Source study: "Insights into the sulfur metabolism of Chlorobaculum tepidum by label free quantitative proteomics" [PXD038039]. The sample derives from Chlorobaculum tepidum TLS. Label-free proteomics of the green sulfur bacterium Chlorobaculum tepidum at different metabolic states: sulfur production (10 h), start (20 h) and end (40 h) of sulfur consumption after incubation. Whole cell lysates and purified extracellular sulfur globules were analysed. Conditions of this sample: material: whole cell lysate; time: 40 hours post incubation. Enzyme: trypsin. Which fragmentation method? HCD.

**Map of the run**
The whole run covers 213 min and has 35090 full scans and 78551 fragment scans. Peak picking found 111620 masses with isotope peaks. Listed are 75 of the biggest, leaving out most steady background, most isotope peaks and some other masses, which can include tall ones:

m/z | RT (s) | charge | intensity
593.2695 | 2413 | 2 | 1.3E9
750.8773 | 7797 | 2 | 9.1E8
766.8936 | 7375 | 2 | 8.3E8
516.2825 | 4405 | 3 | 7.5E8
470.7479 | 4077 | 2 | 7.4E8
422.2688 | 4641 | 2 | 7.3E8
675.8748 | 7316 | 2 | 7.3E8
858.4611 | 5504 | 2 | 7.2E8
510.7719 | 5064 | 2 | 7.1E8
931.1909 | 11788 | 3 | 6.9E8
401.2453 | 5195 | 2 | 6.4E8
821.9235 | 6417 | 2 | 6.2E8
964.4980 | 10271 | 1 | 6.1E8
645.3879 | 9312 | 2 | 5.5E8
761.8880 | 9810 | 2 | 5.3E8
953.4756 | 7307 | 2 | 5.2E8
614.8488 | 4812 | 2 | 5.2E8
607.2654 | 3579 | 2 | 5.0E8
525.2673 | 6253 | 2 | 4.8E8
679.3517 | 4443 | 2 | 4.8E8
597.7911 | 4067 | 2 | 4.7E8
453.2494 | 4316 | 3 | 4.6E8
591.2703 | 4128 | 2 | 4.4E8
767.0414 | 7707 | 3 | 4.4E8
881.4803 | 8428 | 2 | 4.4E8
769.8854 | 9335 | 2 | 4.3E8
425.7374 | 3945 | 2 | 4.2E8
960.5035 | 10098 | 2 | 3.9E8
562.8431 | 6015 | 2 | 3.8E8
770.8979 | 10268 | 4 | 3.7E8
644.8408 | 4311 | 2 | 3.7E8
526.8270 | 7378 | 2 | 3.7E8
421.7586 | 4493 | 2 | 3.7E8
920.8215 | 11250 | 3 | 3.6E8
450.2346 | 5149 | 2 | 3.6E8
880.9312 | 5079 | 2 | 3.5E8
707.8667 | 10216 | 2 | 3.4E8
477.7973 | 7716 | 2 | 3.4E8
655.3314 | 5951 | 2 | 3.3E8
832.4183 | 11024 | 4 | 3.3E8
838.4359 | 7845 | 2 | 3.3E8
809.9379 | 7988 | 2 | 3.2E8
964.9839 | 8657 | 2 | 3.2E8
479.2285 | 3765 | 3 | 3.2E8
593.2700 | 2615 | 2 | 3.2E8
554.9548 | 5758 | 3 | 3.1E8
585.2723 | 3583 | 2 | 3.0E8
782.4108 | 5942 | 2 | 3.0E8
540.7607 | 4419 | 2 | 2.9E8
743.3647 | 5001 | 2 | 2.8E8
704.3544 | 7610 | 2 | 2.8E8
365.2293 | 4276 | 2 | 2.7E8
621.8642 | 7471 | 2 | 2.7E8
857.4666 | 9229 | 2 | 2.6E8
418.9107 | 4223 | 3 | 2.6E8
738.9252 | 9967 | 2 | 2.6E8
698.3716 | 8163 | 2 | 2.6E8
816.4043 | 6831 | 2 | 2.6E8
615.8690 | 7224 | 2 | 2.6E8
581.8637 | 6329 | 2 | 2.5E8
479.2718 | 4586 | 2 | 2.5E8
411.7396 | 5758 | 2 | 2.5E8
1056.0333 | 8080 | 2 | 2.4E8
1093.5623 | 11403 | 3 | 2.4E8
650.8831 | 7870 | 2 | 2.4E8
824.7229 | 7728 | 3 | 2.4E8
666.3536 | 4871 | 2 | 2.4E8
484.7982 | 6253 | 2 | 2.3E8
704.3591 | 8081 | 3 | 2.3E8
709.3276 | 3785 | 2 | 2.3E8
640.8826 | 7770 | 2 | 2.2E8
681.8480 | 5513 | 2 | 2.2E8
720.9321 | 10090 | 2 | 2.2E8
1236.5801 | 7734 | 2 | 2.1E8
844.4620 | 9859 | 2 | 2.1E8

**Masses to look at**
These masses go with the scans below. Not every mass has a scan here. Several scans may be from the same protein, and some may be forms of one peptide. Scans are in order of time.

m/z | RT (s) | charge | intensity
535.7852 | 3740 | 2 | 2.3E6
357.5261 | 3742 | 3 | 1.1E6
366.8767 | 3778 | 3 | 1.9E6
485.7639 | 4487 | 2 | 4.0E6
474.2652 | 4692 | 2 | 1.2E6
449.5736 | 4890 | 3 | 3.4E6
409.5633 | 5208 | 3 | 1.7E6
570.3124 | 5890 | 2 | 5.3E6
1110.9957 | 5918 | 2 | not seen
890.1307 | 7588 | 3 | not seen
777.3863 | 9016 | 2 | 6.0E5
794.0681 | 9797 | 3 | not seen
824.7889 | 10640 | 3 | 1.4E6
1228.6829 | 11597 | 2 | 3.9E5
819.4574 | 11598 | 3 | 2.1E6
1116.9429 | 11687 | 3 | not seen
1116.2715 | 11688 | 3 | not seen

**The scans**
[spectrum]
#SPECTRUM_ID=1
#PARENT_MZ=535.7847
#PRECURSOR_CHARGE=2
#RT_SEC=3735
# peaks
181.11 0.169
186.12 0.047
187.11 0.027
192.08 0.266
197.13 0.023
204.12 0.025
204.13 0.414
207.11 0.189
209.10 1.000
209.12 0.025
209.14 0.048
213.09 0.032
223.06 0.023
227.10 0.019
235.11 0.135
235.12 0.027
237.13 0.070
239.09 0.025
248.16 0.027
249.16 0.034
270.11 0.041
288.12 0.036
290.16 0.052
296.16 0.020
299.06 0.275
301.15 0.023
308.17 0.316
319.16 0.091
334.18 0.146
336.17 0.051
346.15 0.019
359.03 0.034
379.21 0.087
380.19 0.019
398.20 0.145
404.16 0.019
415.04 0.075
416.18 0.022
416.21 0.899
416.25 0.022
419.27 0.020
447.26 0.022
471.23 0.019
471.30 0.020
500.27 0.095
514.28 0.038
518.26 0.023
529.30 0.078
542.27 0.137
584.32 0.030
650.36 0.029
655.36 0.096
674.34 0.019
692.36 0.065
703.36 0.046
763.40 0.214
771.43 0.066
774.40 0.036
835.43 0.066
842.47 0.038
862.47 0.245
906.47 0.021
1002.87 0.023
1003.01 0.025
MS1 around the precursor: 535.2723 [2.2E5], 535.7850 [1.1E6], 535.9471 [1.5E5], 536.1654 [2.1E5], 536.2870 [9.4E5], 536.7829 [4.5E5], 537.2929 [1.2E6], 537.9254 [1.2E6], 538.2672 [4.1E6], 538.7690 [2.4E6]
Match: AHVAYIPDGK [99%]
Source protein: GTP cyclohydrolase 1 (folE, Q8KEA8)
Fragment ions: 181.11 (a2), 186.12 (y2-H2O), 187.11 (y2-NH3), 204.13 (y2), 207.11 (internal AY-CO), 209.10 (b2), 209.14 (internal HV-CO), 213.09 (internal PD), 235.11 (internal AY), 237.13 (internal HV), 270.11 (internal PDG), 290.16 (b3-H2O), 301.15 (y3-H2O), 308.17 (b3), 319.16 (y3), 334.18 (internal VAY), 379.21 (b4), 398.20 (y4-H2O), 416.21 (y4), 447.26 (internal VAYI), 471.23 (internal HVAY), 500.27 (y9(2+)), 514.28 (a5), 529.30 (y5), 542.27 (b5), 655.36 (b6), 692.36 (y6), 763.40 (y7), 862.47 (y8)

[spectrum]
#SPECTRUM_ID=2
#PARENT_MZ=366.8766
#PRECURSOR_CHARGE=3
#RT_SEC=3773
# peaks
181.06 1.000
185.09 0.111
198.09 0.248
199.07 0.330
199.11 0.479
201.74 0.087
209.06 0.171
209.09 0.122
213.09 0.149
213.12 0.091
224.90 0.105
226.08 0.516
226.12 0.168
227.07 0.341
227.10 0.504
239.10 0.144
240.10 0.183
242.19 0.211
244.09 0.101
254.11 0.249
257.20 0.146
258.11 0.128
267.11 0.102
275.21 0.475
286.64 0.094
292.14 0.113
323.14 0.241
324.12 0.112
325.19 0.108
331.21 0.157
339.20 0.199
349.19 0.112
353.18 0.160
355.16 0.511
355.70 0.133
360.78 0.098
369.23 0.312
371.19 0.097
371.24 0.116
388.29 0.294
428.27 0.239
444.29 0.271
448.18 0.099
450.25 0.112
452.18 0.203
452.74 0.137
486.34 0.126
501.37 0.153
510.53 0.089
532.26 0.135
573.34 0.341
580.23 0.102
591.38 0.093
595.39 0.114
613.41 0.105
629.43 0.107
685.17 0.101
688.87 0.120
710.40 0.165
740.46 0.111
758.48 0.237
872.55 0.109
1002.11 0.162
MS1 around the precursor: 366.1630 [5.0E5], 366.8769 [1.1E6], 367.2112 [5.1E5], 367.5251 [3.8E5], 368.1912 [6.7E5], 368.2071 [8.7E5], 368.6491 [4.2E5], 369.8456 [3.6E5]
Match: QDPEQLLKK [99%]
Source protein: GTP cyclohydrolase 1 (folE, Q8KEA8)
Fragment ions: 226.08 (b2-H2O), 227.07 (b2-NH3), 244.09 (b2), 257.20 (y2-H2O), 275.21 (y2), 323.14 (b3-H2O), 324.12 (b3-NH3), 353.18 (internal EQL-H2O), 355.16 (internal PEQ), 371.19 (internal EQL), 388.29 (y3), 428.27 (y7(2+)), 452.18 (b4-H2O), 501.37 (y4), 580.23 (b5-H2O), 629.43 (y5), 758.48 (y6)

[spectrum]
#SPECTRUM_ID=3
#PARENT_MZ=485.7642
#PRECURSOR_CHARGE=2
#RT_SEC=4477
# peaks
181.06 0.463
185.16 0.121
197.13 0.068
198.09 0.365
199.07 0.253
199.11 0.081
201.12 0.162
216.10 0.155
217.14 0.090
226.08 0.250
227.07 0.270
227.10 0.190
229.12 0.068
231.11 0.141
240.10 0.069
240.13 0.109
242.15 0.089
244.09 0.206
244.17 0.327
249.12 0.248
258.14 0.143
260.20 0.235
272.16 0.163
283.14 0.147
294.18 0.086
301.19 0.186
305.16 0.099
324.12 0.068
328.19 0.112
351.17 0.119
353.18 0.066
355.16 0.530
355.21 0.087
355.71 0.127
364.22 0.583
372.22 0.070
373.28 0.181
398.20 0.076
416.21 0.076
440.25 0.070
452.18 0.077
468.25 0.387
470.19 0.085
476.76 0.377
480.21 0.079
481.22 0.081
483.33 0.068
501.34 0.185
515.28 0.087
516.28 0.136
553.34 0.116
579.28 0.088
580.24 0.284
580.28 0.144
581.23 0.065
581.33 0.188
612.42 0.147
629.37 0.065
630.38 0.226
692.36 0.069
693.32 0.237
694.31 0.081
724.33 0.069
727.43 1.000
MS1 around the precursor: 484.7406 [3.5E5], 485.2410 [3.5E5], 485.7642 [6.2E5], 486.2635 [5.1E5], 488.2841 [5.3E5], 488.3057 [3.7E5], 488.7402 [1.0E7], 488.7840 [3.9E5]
Compared with scan 2, this peptide measures about 128.09 Da lighter. Recurring here: that scan's b2. Moved by the same mass, divided by the ion's charge: that scan's y3 to 260.20 (y2 here), y4 to 373.28 (y3 here), y5 to 501.34 (y4 here), y6 to 630.38 (y5 here), y7(2+) to 364.22 (y6(2+) here).
Match: QDPEQLLK [99%]
Source protein: GTP cyclohydrolase 1 (folE, Q8KEA8)
Fragment ions: 199.11 (internal PE-CO), 216.10 (a2), 226.08 (b2-H2O), 227.07 (b2-NH3), 227.10 (internal PE), 242.15 (internal QL), 244.09 (b2), 260.20 (y2), 324.12 (b3-NH3), 355.16 (internal PEQ), 355.21 (y6-H2O(2+)), 355.71 (y6-NH3(2+)), 364.22 (y6(2+)), 373.28 (y3), 452.18 (b4-H2O), 468.25 (internal PEQL), 470.19 (b4), 476.76 (parent-H2O(2+)), 483.33 (y4-H2O), 501.34 (y4), 580.24 (b5-H2O), 581.33 (internal PEQLL), 630.38 (y5), 693.32 (b6-H2O), 694.31 (b6-NH3), 727.43 (y6)
Probable co-eluting peptide: EFIVEM[Oxidation]GK (2+), giving 351.17 (y3), 480.21 (y4), 579.28 (y5), 692.36 (y6)

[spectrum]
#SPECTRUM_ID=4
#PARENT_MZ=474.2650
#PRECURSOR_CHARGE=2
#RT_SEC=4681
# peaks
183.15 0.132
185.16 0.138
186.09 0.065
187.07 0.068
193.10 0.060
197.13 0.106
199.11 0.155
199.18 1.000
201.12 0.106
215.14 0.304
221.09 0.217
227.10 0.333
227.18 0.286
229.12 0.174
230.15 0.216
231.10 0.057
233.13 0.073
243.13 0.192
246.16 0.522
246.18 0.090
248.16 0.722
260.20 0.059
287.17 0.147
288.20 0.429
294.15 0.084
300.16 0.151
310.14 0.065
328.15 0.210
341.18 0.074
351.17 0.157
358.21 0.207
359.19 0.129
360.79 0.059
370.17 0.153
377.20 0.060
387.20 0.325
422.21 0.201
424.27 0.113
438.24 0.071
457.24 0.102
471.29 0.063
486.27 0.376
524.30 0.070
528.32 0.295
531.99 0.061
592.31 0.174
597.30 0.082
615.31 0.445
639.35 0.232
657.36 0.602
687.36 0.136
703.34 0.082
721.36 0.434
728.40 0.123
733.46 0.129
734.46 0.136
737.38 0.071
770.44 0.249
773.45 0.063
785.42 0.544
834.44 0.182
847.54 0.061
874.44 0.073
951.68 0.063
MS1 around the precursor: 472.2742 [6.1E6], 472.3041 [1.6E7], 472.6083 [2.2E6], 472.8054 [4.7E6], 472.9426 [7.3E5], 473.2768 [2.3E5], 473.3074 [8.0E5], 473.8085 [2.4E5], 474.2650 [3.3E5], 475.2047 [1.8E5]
Match: ILEGIAGM[Oxidation]K [99%]
Source protein: ABC transporter, periplasmic substrate-binding protein (CT0930, Q8KDW4)
Fragment ions: 199.18 (a2), 227.18 (b2), 230.15 (y2-CH4SO), 287.17 (y3-CH4SO), 294.15 (y2), 300.16 (internal LEG), 351.17 (y3), 358.21 (y4-CH4SO), 422.21 (y4), 471.29 (y5-CH4SO), 528.32 (y6-CH4SO), 592.31 (y6), 657.36 (y7-CH4SO), 703.34 (y7-H2O), 721.36 (y7), 770.44 (y8-CH4SO), 834.44 (y8)

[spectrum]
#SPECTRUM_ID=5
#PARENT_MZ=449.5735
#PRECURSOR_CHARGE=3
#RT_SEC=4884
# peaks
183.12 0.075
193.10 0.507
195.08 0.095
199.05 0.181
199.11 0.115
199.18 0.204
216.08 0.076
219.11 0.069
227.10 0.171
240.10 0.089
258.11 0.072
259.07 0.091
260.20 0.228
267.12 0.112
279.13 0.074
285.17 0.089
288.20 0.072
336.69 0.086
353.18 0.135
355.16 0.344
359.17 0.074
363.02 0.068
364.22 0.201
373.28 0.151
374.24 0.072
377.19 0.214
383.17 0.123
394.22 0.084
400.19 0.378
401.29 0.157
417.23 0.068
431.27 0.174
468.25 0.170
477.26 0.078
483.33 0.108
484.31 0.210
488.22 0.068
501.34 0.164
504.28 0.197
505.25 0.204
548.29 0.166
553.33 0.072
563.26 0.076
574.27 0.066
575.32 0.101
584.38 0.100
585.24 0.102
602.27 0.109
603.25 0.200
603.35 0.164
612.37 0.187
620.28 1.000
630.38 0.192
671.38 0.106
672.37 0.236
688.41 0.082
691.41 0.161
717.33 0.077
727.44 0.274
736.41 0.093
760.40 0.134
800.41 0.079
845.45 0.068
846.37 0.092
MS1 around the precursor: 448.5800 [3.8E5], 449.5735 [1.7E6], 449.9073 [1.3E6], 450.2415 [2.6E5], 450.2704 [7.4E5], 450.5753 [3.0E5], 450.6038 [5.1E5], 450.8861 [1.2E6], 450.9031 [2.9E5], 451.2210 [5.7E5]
Compared with scan 3, the neutral mass is about 376.18 Da heavier. Recurring here: that scan's y2, y3, y4, y5, y6 and y6(2+). Moved by the same mass: that scan's b2 to 620.28 (b5 here), b4 to 846.37 (b7 here).
Match: GYRQDPEQLLK [99%]
Source protein: GTP cyclohydrolase 1 (folE, Q8KEA8)
Fragment ions: 193.10 (a2), 199.11 (internal PE-CO), 227.10 (internal PE), 240.10 (internal EQ-H2O), 258.11 (internal EQ), 260.20 (y2), 285.17 (internal RQ), 355.16 (internal PEQ), 359.17 (b6(2+)), 364.22 (y6(2+)), 373.28 (y3), 377.19 (b3), 400.19 (internal RQD), 468.25 (internal PEQL), 477.26 (a4), 483.33 (y4-H2O), 484.31 (y4-NH3), 488.22 (b4-NH3), 501.34 (y4), 505.25 (b4), 563.26 (internal YRQD), 602.27 (b5-H2O), 603.25 (b5-NH3), 612.37 (y5-H2O), 620.28 (b5), 630.38 (y5), 717.33 (b6), 727.44 (y6), 846.37 (b7)

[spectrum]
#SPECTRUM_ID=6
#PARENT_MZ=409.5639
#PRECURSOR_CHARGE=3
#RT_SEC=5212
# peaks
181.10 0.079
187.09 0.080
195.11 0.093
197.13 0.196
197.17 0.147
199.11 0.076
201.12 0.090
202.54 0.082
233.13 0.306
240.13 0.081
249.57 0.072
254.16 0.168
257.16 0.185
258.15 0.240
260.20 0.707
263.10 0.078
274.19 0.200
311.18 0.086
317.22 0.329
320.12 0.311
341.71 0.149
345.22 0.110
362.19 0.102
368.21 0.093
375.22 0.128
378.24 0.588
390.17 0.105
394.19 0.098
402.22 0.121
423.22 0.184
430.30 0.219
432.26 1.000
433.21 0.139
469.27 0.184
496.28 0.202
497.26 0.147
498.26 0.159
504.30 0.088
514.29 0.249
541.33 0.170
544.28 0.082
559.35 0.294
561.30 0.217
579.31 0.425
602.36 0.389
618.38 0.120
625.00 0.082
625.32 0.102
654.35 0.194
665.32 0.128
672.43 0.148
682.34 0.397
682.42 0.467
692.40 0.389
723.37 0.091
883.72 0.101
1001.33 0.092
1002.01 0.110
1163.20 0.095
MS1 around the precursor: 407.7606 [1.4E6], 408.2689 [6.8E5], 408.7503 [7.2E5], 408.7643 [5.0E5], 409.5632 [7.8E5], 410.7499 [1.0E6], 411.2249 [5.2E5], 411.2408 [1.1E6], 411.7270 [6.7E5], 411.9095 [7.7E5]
Match: RPGWQGISAVR [99%]
Source protein: ABC transporter, periplasmic substrate-binding protein (CT0930, Q8KDW4)
Fragment ions: 240.13 (internal GIS-H2O), 254.16 (b2), 257.16 (y2-NH3), 258.15 (internal GIS), 274.19 (y2), 311.18 (b3), 345.22 (y3), 432.26 (y4), 469.27 (a4), 497.26 (b4), 602.36 (y6), 625.32 (b5), 654.35 (a6), 665.32 (b6-NH3), 682.34 (b6)

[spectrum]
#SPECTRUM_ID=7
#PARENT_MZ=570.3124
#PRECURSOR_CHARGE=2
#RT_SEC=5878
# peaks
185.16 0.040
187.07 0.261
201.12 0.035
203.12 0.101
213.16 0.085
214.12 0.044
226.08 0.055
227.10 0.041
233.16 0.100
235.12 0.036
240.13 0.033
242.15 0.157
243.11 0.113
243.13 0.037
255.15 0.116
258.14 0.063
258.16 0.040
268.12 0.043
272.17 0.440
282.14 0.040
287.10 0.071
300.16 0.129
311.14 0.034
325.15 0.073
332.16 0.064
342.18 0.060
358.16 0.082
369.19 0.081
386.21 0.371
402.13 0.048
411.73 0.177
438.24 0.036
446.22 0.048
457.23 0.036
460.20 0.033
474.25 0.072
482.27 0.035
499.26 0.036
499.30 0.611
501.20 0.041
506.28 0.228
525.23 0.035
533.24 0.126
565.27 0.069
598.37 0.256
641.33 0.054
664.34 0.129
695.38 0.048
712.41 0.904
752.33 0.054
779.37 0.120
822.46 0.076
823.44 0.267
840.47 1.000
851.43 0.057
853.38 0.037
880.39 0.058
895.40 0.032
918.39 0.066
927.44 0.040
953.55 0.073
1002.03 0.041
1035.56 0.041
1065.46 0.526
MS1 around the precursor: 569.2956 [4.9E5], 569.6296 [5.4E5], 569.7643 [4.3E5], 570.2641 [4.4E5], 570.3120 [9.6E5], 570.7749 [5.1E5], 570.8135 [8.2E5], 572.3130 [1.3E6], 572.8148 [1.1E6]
Match: DAIQNVLNPR [99%]
Source protein: GTP cyclohydrolase 1 (folE, Q8KEA8)
Fragment ions: 185.16 (internal VL-CO), 187.07 (b2), 213.16 (internal VL), 214.12 (internal NV), 242.15 (internal IQ), 243.11 (internal QN), 255.15 (y2-NH3), 272.17 (y2), 282.14 (b3-H2O), 300.16 (b3), 342.18 (internal QNV), 369.19 (y3-NH3), 386.21 (y3), 482.27 (y4-NH3), 499.30 (y4), 525.23 (b5-NH3), 598.37 (y5), 641.33 (b6), 695.38 (y6-NH3), 712.41 (y6), 823.44 (y7-NH3), 840.47 (y7), 851.43 (b8-NH3), 953.55 (y8)

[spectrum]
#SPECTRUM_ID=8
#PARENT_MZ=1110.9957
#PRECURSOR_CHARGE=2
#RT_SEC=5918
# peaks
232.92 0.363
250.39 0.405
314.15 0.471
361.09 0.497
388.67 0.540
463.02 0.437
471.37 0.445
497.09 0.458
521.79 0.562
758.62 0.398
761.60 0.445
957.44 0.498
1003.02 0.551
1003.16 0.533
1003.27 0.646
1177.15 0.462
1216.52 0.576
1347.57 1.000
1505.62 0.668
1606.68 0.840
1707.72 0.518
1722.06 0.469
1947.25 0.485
Match: QNAVTTTSAMSGDFMTSQSTR [90%]
Source protein: GTP cyclohydrolase 1 (folE, Q8KEA8)
Fragment ions: 314.15 (b3), 957.44 (y8), 1216.52 (y11), 1347.57 (y12), 1505.62 (y14), 1606.68 (y15), 1707.72 (y16)

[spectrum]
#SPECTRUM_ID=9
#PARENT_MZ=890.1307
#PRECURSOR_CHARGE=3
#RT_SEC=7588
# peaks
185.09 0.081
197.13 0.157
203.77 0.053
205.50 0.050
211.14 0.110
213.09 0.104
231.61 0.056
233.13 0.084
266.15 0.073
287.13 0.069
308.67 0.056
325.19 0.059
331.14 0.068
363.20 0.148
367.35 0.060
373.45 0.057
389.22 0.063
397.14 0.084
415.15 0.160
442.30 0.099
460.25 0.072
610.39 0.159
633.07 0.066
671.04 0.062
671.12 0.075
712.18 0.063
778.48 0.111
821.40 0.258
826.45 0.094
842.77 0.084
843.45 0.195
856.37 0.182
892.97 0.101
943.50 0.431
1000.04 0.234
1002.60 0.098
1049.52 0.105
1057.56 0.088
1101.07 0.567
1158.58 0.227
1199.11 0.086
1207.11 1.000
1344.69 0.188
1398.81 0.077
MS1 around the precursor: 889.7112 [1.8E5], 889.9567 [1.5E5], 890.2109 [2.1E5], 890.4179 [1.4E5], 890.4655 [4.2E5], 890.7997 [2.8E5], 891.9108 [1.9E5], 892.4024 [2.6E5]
Match: AALPDSDITVNARPVVLDSETVTER [90%]
Source protein: Cation efflux family protein (CT0538, Q8KEZ4)
Fragment ions: 185.09 (internal PD-CO), 197.13 (internal PV), 211.14 (internal LP), 213.09 (internal PD), 287.13 (y2-NH3), 415.15 (internal PDSD), 821.40 (y7), 842.77 (y23(3+)), 843.45 (y15(2+)), 892.97 (y16(2+)), 943.50 (y17(2+)), 1000.04 (y18(2+)), 1049.52 (y9), 1057.56 (y19(2+)), 1101.07 (y20(2+)), 1158.58 (y21(2+)), 1207.11 (y22(2+)), 1344.69 (y12)

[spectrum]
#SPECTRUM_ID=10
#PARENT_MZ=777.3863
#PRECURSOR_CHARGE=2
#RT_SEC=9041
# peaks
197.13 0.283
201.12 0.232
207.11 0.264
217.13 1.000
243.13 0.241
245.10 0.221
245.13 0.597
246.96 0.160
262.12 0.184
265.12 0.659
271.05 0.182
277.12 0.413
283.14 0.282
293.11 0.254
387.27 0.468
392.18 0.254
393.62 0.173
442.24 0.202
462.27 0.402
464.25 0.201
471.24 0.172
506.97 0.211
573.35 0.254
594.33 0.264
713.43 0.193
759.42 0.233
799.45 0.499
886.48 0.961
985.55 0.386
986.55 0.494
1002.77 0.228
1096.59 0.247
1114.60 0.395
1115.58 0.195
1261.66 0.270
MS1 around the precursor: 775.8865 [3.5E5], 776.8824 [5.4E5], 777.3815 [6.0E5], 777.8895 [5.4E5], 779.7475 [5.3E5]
Match: EYFEVSPEWVIR [99%]
Source protein: ABC transporter, periplasmic substrate-binding protein (CT0930, Q8KDW4)
Fragment ions: 265.12 (a2), 293.11 (b2), 387.27 (y3), 573.35 (y4), 799.45 (y6), 886.48 (y7), 985.55 (y8), 1114.60 (y9), 1261.66 (y10)

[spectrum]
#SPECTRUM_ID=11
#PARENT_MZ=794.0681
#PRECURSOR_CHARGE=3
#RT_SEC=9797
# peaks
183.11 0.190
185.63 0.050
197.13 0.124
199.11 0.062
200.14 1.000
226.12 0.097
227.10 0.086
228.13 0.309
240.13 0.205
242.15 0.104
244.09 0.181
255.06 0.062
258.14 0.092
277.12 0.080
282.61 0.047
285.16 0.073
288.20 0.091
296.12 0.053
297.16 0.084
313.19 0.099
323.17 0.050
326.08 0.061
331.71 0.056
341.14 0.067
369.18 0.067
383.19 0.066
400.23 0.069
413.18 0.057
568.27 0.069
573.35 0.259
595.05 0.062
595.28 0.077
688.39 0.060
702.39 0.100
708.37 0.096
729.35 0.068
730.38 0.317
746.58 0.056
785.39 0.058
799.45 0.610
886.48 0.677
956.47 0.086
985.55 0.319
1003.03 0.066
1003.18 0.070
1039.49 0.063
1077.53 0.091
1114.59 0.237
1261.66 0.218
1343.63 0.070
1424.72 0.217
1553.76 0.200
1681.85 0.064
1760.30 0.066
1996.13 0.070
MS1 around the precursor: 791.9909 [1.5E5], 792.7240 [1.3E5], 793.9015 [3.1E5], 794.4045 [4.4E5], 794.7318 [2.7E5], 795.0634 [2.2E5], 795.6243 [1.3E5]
Against scan 10, this peptide measures about 826.42 Da heavier. Recurring here: scan 10's y4, y6, y7, y8, y9 and y10.
Match: NIGDAVEKEYFEVSPEWVIR [99%]
Source protein: ABC transporter, periplasmic substrate-binding protein (CT0930, Q8KDW4)
Fragment ions: 199.11 (internal PE-CO), 200.14 (a2), 227.10 (internal PE), 228.13 (b2), 240.13 (internal EK-H2O), 244.09 (internal GDA), 258.14 (internal EK), 277.12 (internal FE), 285.16 (b3), 288.20 (y2), 400.23 (y6(2+)), 413.18 (internal PEW), 568.27 (internal KEYF), 573.35 (y4), 702.39 (y5), 799.45 (y6), 886.48 (y7), 956.47 (b9), 985.55 (y8), 1114.59 (y9), 1261.66 (y10), 1424.72 (y11), 1553.76 (y12), 1681.85 (y13)

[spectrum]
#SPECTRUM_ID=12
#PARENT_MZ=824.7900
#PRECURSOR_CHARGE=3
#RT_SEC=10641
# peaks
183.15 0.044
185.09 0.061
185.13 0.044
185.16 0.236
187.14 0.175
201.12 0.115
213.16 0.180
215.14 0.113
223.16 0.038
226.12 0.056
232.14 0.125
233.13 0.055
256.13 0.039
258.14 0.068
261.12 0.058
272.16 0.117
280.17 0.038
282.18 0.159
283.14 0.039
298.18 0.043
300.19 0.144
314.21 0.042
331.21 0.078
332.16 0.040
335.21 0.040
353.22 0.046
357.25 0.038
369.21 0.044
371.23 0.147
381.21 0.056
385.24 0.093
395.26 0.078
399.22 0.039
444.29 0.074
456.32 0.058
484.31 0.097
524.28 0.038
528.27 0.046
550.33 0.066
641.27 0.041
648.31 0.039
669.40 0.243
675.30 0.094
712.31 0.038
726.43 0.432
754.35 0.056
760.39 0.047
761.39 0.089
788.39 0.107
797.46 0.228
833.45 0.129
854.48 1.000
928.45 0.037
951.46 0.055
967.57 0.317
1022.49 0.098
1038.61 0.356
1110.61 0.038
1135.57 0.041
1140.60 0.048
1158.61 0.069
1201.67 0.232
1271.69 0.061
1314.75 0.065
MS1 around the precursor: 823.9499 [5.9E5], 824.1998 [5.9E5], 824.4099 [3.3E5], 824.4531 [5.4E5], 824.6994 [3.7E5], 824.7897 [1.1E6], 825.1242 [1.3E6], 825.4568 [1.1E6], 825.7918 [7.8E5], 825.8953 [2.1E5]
Match: IVSLAPSLTEM[Oxidation]LYAIGAGPQLVGR [98%]
Source protein: ABC transporter, periplasmic substrate-binding protein (CT0930, Q8KDW4)
Fragment ions: 185.09 (internal PS), 185.13 (internal LA), 185.16 (a2), 187.14 (internal LT-CO), 201.12 (internal SL), 213.16 (b2), 215.14 (internal LT), 226.12 (internal PQ), 232.14 (y2), 233.13 (internal M[Oxidation]L-CO), 256.13 (internal APS), 261.12 (internal M[Oxidation]L), 272.16 (internal SLA), 280.17 (internal PSL-H2O), 282.18 (b3-H2O), 283.14 (internal GPQ), 298.18 (internal PSL), 300.19 (b3), 331.21 (y3), 335.21 (y6(2+)), 369.21 (internal SLAP), 371.23 (internal VSLA), 395.26 (b4-H2O), 399.22 (internal PSLT), 444.29 (y4), 456.32 (a5), 484.31 (b5), 528.27 (internal PSLTE), 669.40 (y6), 675.30 (internal PSLTEM[Oxidation]), 726.43 (y7), 797.46 (y8), 854.48 (y9), 967.57 (y10), 1038.61 (y11), 1140.60 (b11-H2O), 1158.61 (b11), 1201.67 (y12), 1271.69 (b12), 1314.75 (y13)

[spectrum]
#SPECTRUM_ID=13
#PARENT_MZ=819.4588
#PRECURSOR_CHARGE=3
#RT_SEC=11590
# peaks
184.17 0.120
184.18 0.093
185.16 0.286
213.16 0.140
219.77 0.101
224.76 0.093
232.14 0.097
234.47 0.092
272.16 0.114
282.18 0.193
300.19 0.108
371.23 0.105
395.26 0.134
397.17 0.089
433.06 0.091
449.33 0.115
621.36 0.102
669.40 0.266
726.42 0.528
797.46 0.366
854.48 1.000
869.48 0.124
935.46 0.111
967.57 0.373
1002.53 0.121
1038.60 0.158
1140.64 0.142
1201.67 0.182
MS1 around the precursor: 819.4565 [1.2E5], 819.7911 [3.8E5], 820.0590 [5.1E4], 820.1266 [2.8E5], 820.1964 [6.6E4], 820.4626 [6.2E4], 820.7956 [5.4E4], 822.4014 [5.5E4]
Relative to scan 12, this peptide measures about 15.99 Da lighter. Recurring here: scan 12's y2, y6, y7, y8, y9, y10, y11 and y12.
Match: IVSLAPSLTEMLYAIGAGPQLVGR [90%]
Source protein: ABC transporter, periplasmic substrate-binding protein (CT0930, Q8KDW4)
Fragment ions: 185.16 (a2), 213.16 (b2), 232.14 (y2), 272.16 (internal SLA), 282.18 (b3-H2O), 300.19 (b3), 371.23 (internal VSLA), 395.26 (b4-H2O), 669.40 (y6), 726.42 (y7), 797.46 (y8), 854.48 (y9), 967.57 (y10), 1038.60 (y11), 1201.67 (y12)

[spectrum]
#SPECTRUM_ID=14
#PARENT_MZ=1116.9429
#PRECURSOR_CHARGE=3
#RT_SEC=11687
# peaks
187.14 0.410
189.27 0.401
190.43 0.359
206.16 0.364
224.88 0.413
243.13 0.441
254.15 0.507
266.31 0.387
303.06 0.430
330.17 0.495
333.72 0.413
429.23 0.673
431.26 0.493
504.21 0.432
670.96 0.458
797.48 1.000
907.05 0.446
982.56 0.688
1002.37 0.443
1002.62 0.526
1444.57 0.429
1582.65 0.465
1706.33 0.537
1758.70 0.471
Match: TIDVLIDTAPEGLSEQIEEIVVNAPGVIGINK as its M+2 isotope [60%]; none of these [40%]
Source protein: Cation efflux family protein (CT0538, Q8KEZ4), if the peptide is right
Fragment ions: 187.14 (a2), 254.15 (internal PGV), 330.17 (b3), 429.23 (b4), 431.26 (y4), 797.48 (y8), 982.56 (y10)

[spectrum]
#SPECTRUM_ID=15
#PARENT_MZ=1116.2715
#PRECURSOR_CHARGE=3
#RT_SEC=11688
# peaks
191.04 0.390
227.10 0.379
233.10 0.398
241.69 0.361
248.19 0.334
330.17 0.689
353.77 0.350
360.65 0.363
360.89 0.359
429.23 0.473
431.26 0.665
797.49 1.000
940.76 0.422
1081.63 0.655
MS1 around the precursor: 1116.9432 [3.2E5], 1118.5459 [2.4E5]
Match: TIDVLIDTAPEGLSEQIEEIVVNAPGVIGINK [60%]; none of these [40%]
Source protein: Cation efflux family protein (CT0538, Q8KEZ4), if the peptide is right
Fragment ions: 227.10 (internal PE), 330.17 (b3), 429.23 (b4), 431.26 (y4), 797.49 (y8), 1081.63 (y11)

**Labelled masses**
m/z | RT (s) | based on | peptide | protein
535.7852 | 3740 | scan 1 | AHVAYIPDGK | folE
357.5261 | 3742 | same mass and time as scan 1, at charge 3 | AHVAYIPDGK | folE
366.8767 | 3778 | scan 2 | QDPEQLLKK | folE
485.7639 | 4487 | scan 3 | QDPEQLLK | folE
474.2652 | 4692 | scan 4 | ILEGIAGM[Oxidation]K | ABC transporter, periplasmic substrate-binding protein (Q8KDW4)
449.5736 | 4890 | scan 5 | GYRQDPEQLLK | folE
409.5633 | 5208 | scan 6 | RPGWQGISAVR | ABC transporter, periplasmic substrate-binding protein (Q8KDW4)
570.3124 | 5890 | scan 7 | DAIQNVLNPR | folE
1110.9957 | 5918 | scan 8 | QNAVTTTSAMSGDFMTSQSTR | folE
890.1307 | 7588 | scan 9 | AALPDSDITVNARPVVLDSETVTER | Cation efflux family protein (Q8KEZ4)
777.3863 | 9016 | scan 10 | EYFEVSPEWVIR | ABC transporter, periplasmic substrate-binding protein (Q8KDW4)
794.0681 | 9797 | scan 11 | NIGDAVEKEYFEVSPEWVIR | ABC transporter, periplasmic substrate-binding protein (Q8KDW4)
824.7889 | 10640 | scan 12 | IVSLAPSLTEM[Oxidation]LYAIGAGPQLVGR | ABC transporter, periplasmic substrate-binding protein (Q8KDW4)
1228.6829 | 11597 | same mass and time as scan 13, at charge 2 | IVSLAPSLTEMLYAIGAGPQLVGR | ABC transporter, periplasmic substrate-binding protein (Q8KDW4)
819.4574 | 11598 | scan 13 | IVSLAPSLTEMLYAIGAGPQLVGR | ABC transporter, periplasmic substrate-binding protein (Q8KDW4)
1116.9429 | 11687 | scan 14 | TIDVLIDTAPEGLSEQIEEIVVNAPGVIGINK as its M+2 isotope (uncertain) | Cation efflux family protein (Q8KEZ4), if the peptide is right
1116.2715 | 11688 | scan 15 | TIDVLIDTAPEGLSEQIEEIVVNAPGVIGINK (uncertain) | Cation efflux family protein (Q8KEZ4), if the peptide is right

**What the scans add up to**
- Scans 1, 2, 3, 5, 7 and 8: 6 peptides of GTP cyclohydrolase 1 (folE, Q8KEA8). These scans cover residues 81-92, 125-134, 164-173 and 194-214 of its 224 residues.
- Scans 4, 6, 10, 11, 12 and 13: 5 peptides of ABC transporter, periplasmic substrate-binding protein (CT0930, Q8KDW4). These scans cover residues 47-70, 210-229, 253-263 and 283-291 of its 299 residues.